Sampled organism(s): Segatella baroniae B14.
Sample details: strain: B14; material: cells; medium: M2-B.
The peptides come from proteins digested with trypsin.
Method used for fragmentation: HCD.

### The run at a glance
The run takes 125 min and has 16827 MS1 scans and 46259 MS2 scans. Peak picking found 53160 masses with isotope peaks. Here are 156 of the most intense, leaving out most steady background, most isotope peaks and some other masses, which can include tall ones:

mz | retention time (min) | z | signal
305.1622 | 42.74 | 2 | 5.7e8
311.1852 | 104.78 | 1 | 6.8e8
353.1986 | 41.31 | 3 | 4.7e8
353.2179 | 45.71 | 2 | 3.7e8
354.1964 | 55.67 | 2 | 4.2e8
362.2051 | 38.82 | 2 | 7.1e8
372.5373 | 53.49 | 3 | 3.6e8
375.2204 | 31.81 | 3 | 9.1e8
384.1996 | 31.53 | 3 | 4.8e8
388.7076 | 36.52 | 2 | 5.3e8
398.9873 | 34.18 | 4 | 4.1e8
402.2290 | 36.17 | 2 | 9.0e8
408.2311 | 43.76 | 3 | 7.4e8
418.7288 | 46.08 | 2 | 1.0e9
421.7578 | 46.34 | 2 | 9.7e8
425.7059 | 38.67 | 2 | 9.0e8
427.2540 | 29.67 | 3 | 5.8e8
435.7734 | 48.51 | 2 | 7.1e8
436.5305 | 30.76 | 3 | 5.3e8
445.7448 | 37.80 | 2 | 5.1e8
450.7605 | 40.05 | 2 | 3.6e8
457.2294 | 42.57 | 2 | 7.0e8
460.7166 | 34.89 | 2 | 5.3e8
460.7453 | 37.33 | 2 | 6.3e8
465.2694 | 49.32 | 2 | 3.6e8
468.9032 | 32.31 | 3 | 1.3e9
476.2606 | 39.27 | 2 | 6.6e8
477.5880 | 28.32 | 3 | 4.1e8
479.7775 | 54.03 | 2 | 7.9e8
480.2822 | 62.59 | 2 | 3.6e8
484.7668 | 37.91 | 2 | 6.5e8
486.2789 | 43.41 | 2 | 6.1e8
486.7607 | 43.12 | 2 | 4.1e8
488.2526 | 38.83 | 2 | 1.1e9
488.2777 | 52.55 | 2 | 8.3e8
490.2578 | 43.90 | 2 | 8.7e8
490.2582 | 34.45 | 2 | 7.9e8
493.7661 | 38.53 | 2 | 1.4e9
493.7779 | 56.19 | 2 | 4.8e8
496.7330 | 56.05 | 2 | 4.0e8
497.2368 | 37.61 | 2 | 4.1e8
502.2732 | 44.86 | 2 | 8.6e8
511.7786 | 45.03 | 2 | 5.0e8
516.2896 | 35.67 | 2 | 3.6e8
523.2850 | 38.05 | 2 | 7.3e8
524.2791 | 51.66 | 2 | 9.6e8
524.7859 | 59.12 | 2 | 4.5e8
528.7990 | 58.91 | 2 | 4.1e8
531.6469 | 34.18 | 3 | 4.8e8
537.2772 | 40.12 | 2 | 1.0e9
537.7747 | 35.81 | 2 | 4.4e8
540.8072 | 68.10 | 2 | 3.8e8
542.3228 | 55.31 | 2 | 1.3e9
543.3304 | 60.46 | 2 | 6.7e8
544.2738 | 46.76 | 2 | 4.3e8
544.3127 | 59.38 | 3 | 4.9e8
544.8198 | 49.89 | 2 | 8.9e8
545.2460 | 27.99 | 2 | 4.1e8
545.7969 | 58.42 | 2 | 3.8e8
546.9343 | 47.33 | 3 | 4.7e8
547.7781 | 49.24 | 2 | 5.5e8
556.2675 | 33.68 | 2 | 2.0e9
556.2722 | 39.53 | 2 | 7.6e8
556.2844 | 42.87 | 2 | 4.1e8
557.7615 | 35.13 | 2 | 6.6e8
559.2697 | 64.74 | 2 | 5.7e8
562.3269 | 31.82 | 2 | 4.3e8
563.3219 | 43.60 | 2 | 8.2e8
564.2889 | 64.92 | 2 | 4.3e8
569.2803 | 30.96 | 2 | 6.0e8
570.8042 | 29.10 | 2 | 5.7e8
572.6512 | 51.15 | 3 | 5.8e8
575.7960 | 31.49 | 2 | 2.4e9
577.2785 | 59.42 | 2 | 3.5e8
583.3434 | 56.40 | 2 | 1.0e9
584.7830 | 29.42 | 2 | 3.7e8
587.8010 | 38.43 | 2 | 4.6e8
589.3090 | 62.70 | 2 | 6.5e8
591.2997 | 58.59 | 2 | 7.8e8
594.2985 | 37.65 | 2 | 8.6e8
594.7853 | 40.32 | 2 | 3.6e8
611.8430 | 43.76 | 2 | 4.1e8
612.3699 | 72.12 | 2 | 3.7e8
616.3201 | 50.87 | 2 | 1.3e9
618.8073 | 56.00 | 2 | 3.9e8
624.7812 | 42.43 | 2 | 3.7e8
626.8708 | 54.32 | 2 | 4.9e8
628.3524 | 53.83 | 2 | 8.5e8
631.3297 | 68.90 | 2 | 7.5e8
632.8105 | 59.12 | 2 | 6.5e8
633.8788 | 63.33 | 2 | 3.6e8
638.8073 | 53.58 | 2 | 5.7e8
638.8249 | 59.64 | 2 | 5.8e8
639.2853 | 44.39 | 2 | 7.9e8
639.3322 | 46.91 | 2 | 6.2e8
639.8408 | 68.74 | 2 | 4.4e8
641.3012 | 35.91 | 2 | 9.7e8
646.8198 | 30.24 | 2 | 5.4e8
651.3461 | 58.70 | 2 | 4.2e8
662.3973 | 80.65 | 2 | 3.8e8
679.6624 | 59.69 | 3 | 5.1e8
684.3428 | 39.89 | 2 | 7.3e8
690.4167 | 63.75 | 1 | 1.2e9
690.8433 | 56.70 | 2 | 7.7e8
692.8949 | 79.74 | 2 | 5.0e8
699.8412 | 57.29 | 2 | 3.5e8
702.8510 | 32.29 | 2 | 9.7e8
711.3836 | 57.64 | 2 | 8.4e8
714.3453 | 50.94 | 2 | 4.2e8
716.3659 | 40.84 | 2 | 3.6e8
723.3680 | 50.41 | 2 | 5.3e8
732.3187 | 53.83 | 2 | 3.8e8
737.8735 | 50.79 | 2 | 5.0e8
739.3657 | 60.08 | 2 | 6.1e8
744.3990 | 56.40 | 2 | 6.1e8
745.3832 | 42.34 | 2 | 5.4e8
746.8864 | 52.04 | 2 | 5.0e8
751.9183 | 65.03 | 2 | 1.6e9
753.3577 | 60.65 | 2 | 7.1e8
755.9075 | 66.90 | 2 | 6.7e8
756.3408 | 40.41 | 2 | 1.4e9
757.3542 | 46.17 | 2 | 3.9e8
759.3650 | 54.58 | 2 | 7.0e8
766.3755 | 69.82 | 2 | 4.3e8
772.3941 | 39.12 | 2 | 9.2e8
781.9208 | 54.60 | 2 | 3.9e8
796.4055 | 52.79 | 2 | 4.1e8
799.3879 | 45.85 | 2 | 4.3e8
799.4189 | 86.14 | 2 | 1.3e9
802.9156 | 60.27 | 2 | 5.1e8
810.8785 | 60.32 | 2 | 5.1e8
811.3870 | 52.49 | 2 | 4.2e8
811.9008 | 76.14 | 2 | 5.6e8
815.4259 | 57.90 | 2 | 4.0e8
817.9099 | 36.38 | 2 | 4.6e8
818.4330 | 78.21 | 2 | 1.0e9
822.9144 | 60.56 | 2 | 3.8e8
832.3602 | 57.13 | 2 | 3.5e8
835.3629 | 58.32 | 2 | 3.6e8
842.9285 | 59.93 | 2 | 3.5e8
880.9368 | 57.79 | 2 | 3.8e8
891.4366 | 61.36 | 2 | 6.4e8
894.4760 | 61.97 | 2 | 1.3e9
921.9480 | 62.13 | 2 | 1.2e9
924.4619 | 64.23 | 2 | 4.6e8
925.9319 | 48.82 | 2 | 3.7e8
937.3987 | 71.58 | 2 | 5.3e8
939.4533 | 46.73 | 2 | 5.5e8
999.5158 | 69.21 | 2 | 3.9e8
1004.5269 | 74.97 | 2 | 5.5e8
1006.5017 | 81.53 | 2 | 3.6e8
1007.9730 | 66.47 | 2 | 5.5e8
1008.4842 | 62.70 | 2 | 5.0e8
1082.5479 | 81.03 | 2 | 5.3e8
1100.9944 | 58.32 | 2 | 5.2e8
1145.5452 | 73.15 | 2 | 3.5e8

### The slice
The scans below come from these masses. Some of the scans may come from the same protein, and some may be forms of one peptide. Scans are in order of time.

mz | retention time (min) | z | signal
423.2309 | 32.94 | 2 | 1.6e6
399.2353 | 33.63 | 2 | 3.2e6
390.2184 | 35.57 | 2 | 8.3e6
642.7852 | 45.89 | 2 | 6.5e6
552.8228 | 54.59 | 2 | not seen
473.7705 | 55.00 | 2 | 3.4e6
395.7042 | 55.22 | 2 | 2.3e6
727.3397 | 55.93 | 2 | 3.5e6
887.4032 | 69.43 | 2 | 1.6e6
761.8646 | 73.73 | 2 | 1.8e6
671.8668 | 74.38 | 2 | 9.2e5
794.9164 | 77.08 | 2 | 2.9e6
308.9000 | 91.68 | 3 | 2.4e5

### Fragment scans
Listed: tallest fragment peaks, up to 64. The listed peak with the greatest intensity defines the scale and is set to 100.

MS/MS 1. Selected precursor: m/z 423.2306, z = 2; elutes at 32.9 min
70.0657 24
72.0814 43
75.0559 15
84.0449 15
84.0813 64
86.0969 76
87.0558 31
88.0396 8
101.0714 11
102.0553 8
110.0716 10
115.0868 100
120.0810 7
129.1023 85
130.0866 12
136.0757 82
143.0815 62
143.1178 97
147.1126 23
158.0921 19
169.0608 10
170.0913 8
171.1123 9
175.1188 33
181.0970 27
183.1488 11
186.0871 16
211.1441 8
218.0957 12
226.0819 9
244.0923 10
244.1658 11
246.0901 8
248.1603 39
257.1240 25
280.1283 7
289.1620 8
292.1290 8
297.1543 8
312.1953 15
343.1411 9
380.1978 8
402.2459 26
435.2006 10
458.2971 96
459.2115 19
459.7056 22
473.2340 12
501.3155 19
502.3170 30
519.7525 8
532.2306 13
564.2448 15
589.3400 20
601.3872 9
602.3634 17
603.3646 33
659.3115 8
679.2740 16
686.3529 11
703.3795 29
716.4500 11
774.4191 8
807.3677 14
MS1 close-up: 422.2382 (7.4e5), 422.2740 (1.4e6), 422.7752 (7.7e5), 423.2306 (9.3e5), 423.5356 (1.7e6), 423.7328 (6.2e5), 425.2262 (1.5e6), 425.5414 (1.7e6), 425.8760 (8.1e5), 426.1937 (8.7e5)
Proposed peptide: AANMPITK 99%
Ions assigned:
mz,ion
147.1126,y1
248.1603,y2
458.2971,y4
589.3400,y5
703.3795,y6
774.4191,y7
143.0815,b2
257.1240,b3
129.1023,y1-H2O
130.0866,y1-NH3
686.3529,y6-NH3
115.0868,a2
343.1411,NMP internal
70.0657,Imm-P
84.0813,Imm-K-NH3
86.0969,Imm-L/I
87.0558,Imm-N
Probably mixed in: GIYQKDEMER (3+), giving b2 171.1123, y1 175.1188, y3 435.2006, y4 564.2448, y5 679.2740, y6 807.3677

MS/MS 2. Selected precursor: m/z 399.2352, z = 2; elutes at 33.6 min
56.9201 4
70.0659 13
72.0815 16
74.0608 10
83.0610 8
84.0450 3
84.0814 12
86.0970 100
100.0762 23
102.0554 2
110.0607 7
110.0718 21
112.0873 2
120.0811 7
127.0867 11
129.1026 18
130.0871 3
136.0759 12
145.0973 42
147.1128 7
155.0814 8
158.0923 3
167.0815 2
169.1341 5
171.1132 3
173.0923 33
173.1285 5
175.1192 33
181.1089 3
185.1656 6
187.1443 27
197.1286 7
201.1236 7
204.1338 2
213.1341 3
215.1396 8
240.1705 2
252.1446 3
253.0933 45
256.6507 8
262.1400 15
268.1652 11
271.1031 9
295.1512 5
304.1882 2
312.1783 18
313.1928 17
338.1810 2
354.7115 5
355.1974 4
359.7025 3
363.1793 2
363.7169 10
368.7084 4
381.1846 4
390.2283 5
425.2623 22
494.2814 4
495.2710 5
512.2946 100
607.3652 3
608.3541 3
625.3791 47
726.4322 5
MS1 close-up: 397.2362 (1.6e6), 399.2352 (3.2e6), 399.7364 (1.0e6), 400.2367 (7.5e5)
Proposed peptide: ATLSLHR 99%
Ions assigned:
mz,ion
175.1192,y1
312.1783,y2
425.2623,y3
512.2946,y4
256.6507,y4 2+
625.3791,y5
313.1928,y5 2+
726.4322,y6
363.7169,y6 2+
173.0923,b2
158.0923,y1-NH3
295.1512,y2-NH3
494.2814,y4-H2O
495.2710,y4-NH3
607.3652,y5-H2O
608.3541,y5-NH3
304.1882,y5-H2O 2+
354.7115,y6-H2O 2+
155.0814,b2-H2O
268.1652,b3-H2O
355.1974,b4-H2O
145.0973,a2
390.2283,precursor-H2O 2+
173.1285,LS-CO internal
187.1443,TL-CO internal
197.1286,TL-H2O internal
201.1236,LS internal
215.1396,TL internal
338.1810,SLH internal
74.0608,Imm-T
86.0970,Imm-L/I
110.0718,Imm-H
112.0873,Imm-R-NH3

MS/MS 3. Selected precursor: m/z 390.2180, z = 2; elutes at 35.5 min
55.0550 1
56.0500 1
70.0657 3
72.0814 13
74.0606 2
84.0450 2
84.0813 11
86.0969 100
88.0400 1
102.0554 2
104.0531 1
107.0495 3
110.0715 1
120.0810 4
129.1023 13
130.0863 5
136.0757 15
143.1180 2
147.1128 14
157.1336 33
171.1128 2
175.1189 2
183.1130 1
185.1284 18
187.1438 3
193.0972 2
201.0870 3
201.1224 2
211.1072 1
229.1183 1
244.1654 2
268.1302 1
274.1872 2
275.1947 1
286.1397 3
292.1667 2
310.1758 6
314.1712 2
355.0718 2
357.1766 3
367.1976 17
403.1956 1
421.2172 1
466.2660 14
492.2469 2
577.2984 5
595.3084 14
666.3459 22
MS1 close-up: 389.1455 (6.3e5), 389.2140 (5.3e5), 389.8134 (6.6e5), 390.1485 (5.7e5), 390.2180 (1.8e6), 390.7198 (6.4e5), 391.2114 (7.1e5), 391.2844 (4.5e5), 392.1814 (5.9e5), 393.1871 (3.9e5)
Proposed peptide: LAEVGYK 99%
Ions assigned:
mz,ion
147.1128,y1
310.1758,y2
367.1976,y3
466.2660,y4
595.3084,y5
666.3459,y6
185.1284,b2
314.1712,b3
129.1023,y1-H2O
130.0863,y1-NH3
292.1667,y2-H2O
577.2984,y5-H2O
157.1336,a2
201.0870,AE internal
201.1224,EV-CO internal
211.1072,EV-H2O internal
229.1183,EV internal
268.1302,EVG-H2O internal
286.1397,EVG internal
357.1766,AEVG internal
72.0814,Imm-V
84.0450,Imm-E-H2O
84.0813,Imm-K-NH3
86.0969,Imm-L/I
102.0554,Imm-E
136.0757,Imm-Y

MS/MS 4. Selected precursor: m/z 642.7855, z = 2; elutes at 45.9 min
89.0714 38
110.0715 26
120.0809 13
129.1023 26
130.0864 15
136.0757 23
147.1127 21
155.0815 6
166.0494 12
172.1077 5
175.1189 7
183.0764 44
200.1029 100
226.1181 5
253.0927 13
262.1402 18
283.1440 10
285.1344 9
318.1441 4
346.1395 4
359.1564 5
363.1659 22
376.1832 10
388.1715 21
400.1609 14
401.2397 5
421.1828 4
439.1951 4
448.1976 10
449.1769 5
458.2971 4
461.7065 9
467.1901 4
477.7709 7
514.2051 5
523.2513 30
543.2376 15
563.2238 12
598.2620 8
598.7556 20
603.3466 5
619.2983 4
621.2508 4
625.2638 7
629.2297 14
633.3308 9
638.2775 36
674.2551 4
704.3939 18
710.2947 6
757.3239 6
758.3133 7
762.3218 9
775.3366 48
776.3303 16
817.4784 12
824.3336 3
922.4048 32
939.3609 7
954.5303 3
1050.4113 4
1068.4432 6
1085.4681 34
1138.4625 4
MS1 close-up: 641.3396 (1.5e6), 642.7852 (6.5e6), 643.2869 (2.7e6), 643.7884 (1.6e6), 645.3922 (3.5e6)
Proposed peptide: no peptide assigned

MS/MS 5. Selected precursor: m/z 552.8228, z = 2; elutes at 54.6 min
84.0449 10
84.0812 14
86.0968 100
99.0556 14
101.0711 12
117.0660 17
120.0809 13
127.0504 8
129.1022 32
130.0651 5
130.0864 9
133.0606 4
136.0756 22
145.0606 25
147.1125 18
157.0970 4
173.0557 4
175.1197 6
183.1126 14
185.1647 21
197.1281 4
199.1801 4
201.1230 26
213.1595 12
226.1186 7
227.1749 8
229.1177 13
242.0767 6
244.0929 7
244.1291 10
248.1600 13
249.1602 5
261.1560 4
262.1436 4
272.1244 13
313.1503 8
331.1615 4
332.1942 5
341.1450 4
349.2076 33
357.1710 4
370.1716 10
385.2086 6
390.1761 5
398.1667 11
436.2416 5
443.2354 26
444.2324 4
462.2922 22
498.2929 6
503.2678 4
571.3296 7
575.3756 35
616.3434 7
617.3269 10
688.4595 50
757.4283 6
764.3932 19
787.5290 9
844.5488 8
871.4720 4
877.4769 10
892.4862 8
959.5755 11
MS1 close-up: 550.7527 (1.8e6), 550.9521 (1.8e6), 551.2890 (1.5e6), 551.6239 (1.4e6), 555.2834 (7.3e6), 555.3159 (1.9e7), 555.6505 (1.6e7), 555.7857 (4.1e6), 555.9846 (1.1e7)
Proposed peptide: IVYLNGIANK 85%
Ions assigned:
mz,ion
147.1125,y1
261.1560,y2
332.1942,y3
616.3434,y6
892.4862,y8
213.1595,b2
129.1022,y1-H2O
130.0864,y1-NH3
244.1291,y2-NH3
185.1647,a2
84.0812,Imm-K-NH3
86.0968,Imm-L/I
136.0756,Imm-Y

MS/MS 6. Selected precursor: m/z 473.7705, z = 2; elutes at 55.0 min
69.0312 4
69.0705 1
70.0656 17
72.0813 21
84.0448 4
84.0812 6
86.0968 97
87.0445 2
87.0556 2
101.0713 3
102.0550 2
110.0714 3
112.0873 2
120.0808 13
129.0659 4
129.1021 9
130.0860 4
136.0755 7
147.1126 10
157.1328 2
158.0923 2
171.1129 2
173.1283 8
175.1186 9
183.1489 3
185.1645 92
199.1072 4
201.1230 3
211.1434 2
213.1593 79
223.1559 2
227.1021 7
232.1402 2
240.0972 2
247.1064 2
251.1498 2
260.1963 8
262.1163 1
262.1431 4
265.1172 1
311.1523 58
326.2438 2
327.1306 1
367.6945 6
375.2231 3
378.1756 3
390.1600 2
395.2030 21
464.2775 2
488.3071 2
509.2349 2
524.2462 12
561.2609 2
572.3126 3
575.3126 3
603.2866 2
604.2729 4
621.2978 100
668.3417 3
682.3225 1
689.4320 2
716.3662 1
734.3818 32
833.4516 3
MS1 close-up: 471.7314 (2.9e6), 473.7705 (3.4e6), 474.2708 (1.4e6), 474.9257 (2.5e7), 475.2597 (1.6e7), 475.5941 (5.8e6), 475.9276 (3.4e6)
Proposed peptide: LVLPEYGR 99%
Ions assigned:
mz,ion
175.1186,y1
232.1402,y2
395.2030,y3
524.2462,y4
621.2978,y5
311.1523,y5 2+
734.3818,y6
367.6945,y6 2+
833.4516,y7
213.1593,b2
326.2438,b3
158.0923,y1-NH3
378.1756,y3-NH3
603.2866,y5-H2O
604.2729,y5-NH3
716.3662,y6-H2O
185.1645,a2
183.1489,LP-CO internal
199.1072,PE-CO internal
211.1434,LP internal
227.1021,PE internal
70.0656,Imm-P
72.0813,Imm-V
84.0448,Imm-E-H2O
86.0968,Imm-L/I
102.0550,Imm-E
112.0873,Imm-R-NH3
136.0755,Imm-Y

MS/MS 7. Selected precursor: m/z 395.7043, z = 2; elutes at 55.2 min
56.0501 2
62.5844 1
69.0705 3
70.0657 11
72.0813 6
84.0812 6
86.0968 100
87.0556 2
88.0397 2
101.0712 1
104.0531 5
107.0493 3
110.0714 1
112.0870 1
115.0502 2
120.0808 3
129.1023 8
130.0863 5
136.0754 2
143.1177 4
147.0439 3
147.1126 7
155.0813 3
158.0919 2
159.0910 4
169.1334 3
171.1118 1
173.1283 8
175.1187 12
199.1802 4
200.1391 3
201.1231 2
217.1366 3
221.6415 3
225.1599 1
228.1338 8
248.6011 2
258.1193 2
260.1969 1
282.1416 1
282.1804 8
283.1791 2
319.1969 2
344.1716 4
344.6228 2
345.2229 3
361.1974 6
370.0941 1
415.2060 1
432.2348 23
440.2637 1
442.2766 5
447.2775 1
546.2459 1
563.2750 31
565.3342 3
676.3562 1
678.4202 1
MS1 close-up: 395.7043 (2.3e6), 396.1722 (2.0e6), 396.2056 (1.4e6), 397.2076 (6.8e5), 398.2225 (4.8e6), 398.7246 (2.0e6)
Proposed peptide: GGIMAWR 98%
Ions assigned:
mz,ion
175.1187,y1
361.1974,y2
432.2348,y3
563.2750,y4
282.1416,y4 2+
676.3562,y5
115.0502,b2
228.1338,b3
158.0919,y1-NH3
344.1716,y2-NH3
415.2060,y3-NH3
546.2459,y4-NH3
87.0556,a2
200.1391,a3
143.1177,GI-CO internal
171.1118,GI internal
86.0968,Imm-L/I
104.0531,Imm-M
112.0870,Imm-R-NH3
159.0910,Imm-W

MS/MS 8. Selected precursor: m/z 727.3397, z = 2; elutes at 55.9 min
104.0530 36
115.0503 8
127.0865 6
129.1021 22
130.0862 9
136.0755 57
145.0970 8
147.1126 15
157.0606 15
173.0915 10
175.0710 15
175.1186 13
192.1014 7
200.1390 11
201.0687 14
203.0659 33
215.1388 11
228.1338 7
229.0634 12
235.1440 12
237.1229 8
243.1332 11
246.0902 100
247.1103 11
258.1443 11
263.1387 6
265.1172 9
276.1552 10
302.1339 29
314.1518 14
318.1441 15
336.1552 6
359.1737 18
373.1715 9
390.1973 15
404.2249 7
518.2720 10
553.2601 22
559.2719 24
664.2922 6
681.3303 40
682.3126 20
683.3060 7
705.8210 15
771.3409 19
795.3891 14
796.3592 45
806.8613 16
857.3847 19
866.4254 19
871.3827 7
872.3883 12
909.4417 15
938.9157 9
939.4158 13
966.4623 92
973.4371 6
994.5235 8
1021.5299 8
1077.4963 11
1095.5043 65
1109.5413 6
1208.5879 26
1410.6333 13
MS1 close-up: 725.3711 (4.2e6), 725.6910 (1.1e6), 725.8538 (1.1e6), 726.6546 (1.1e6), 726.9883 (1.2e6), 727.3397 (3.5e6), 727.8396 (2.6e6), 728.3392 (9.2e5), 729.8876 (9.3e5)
Proposed peptide: MNIEGLDYNTQR 99%
Ions assigned:
mz,ion
175.1186,y1
404.2249,y3
518.2720,y4
681.3303,y5
796.3592,y6
909.4417,y7
966.4623,y8
1095.5043,y9
1208.5879,y10
246.0902,b2
359.1737,b3
1077.4963,y9-H2O
229.0634,b2-NH3
200.1390,NI-CO internal
215.1388,IE-CO internal
228.1338,NI internal
243.1332,IE internal
104.0530,Imm-M
136.0755,Imm-Y

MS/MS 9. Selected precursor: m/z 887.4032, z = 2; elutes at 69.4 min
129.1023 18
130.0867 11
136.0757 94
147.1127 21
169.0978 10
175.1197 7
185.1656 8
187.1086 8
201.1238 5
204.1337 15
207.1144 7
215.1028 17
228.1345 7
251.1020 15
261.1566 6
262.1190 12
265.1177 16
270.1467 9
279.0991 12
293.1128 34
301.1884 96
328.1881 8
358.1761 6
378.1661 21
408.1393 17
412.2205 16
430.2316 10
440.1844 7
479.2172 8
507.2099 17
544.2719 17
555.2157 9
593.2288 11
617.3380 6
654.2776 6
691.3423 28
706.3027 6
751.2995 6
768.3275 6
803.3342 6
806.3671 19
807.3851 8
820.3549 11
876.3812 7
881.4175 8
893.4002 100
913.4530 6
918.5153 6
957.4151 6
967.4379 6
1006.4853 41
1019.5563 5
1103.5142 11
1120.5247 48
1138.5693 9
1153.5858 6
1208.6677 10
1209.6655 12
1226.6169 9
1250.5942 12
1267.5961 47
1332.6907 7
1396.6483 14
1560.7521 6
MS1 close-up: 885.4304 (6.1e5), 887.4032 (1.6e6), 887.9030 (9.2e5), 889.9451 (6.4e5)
Proposed peptide: VDYEFNISDFNEPGK 99%
Ions assigned:
mz,ion
147.1127,y1
204.1337,y2
301.1884,y3
430.2316,y4
544.2719,y5
691.3423,y6
806.3671,y7
893.4002,y8
1006.4853,y9
1120.5247,y10
1267.5961,y11
1396.6483,y12
215.1028,b2
378.1661,b3
507.2099,b4
654.2776,b5
768.3275,b6
129.1023,y1-H2O
130.0867,y1-NH3
412.2205,y4-H2O
876.3812,y8-NH3
1103.5142,y10-NH3
751.2995,b6-NH3
187.1086,a2
479.2172,a4
201.1238,IS internal
228.1345,NI internal
251.1020,DY-CO internal
262.1190,FN internal
265.1177,YE-CO internal
279.0991,DY internal
293.1128,YE internal
408.1393,DYE internal
440.1844,YEF internal
136.0757,Imm-Y

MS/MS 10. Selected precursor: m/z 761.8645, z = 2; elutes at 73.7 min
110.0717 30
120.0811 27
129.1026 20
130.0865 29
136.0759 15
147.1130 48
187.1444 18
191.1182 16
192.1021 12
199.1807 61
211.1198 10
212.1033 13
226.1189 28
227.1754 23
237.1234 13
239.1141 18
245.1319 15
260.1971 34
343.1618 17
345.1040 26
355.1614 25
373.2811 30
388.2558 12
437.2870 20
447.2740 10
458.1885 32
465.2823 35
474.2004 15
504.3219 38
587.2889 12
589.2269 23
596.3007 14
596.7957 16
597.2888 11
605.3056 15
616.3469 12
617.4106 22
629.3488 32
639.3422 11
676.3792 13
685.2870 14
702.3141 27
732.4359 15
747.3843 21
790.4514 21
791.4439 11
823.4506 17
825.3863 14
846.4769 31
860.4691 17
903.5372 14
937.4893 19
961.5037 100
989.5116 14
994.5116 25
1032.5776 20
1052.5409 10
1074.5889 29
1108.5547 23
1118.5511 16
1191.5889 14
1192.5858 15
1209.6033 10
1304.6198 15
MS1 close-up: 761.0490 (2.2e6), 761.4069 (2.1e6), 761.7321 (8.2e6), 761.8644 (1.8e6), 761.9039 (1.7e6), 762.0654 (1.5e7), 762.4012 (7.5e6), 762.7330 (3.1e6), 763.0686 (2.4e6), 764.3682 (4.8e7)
Proposed peptide: AFGEEELMQAIER 90%
Ions assigned:
mz,ion
616.3469,y5
747.3843,y6
860.4691,y7
989.5116,y8
1118.5511,y9
1304.6198,y11
191.1182,a2
120.0811,Imm-F
Probably mixed in: IITHPNFNGNTLDNDIMLIK (3+), giving y1 147.1130, b2 227.1754, y2 260.1971, y3 373.2811, b4 465.2823, y4 504.3219, y5 617.4106, b6 676.3792, y6 732.4359, b7 823.4506, y7 846.4769, b8 937.4893, y8 961.5037, b9 994.5116, y9 1074.5889, b10 1108.5547, b11 1209.6033

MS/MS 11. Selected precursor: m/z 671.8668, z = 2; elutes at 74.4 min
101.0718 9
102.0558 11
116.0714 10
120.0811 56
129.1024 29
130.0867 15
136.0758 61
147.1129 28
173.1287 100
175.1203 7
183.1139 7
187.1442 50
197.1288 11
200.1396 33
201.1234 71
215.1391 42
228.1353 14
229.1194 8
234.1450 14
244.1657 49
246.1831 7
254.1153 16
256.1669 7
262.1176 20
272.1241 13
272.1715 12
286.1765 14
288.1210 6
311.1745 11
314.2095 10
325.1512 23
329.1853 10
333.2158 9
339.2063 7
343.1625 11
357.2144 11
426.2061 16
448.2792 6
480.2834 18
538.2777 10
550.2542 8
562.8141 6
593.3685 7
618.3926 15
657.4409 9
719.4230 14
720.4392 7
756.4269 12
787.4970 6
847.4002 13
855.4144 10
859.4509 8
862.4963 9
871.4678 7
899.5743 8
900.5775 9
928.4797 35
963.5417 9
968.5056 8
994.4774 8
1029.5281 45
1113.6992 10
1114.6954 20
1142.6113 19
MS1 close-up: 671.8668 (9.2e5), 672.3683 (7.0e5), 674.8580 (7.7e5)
Proposed peptide: SLLTGDYLFVSK 99%
Ions assigned:
mz,ion
147.1129,y1
234.1450,y2
333.2158,y3
480.2834,y4
593.3685,y5
756.4269,y6
871.4678,y7
928.4797,y8
1029.5281,y9
1142.6113,y10
201.1234,b2
314.2095,b3
129.1024,y1-H2O
130.0867,y1-NH3
183.1139,b2-H2O
173.1287,a2
187.1442,LT-CO internal
197.1288,LT-H2O internal
215.1391,LT internal
120.0811,Imm-F
136.0758,Imm-Y

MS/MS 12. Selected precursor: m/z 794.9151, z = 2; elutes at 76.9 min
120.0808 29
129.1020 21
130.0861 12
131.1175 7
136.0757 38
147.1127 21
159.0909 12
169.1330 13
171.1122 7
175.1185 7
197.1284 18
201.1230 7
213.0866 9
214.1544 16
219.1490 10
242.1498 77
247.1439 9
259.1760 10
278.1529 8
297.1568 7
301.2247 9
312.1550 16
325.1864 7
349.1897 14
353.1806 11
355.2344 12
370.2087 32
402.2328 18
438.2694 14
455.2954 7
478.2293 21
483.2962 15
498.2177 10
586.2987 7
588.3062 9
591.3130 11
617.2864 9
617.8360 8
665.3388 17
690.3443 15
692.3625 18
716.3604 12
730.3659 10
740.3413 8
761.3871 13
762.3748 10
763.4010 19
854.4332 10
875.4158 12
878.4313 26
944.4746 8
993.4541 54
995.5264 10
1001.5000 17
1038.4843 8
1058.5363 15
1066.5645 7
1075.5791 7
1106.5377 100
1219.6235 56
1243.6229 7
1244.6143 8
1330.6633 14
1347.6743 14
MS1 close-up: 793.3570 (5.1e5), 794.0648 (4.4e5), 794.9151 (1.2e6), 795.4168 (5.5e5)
Proposed peptide: GAIQILDDATIEAMK 99%
Ions assigned:
mz,ion
147.1127,y1
278.1529,y2
349.1897,y3
478.2293,y4
591.3130,y5
692.3625,y6
763.4010,y7
878.4313,y8
993.4541,y9
1106.5377,y10
1219.6235,y11
1347.6743,y12
242.1498,b3
370.2087,b4
483.2962,b5
129.1020,y1-H2O
130.0861,y1-NH3
1330.6633,y12-NH3
665.3388,y12-H2O 2+
353.1806,b4-NH3
214.1544,a3
455.2954,a5
355.2344,IQI internal

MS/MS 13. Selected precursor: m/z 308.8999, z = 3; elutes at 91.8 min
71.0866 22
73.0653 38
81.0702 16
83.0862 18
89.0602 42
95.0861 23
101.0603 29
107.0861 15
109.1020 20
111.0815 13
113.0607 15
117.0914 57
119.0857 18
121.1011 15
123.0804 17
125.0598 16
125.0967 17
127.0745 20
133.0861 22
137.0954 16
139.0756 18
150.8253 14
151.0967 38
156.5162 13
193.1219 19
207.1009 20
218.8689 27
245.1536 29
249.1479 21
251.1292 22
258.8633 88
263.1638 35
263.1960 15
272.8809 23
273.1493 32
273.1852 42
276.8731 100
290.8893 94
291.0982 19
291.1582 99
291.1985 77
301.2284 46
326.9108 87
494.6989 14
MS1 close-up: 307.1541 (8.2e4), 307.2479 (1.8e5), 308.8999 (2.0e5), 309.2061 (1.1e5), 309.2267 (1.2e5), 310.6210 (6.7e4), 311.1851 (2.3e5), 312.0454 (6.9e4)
Proposed peptide: unknown

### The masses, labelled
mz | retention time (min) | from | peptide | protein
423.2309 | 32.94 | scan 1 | AANMPITK | Putative lipoprotein (D8DV47)
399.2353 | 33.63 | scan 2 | ATLSLHR | Putative lipoprotein (D8DV47)
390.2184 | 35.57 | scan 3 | LAEVGYK | Putative lipoprotein (D8DV47)
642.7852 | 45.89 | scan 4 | not assigned | -
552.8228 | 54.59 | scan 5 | IVYLNGIANK | lepB
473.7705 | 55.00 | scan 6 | LVLPEYGR | Uncharacterized protein (D8DTG8)
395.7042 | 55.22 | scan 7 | GGIMAWR | Putative lipoprotein (D8DV47)
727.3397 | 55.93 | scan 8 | MNIEGLDYNTQR | Uncharacterized protein (D8DTG8)
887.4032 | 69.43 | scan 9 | VDYEFNISDFNEPGK | Uncharacterized protein (D8DUE0)
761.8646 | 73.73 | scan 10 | AFGEEELMQAIER | Uncharacterized protein (D8DUE0)
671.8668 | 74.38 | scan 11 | SLLTGDYLFVSK | lepB
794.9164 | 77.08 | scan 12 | GAIQILDDATIEAMK | Uncharacterized protein (D8DUE0)
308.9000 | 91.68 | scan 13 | not assigned | -

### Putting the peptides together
- Scans 1, 2, 3 and 7: 4 peptides of Putative lipoprotein (PBR_0210, D8DV47, Segatella baroniae). These scans cover residues 75-81, 100-106 and 112-126 of its 127 residues.
- Scans 5 and 11: 2 peptides of Signal peptidase I (lepB, D8DXL0, Segatella baroniae). These scans cover residues 120-131 and 288-297 of its 499 residues.
- Scans 6 and 8: 2 peptides of Uncharacterized protein (PBR_1452, D8DTG8, Segatella baroniae). These scans cover residues 1-12 and 15-22 of its 198 residues.
- Scans 9, 10 and 12: 3 peptides of Uncharacterized protein (PBR_0412, D8DUE0, Segatella baroniae). These scans cover residues 38-80 of its 123 residues.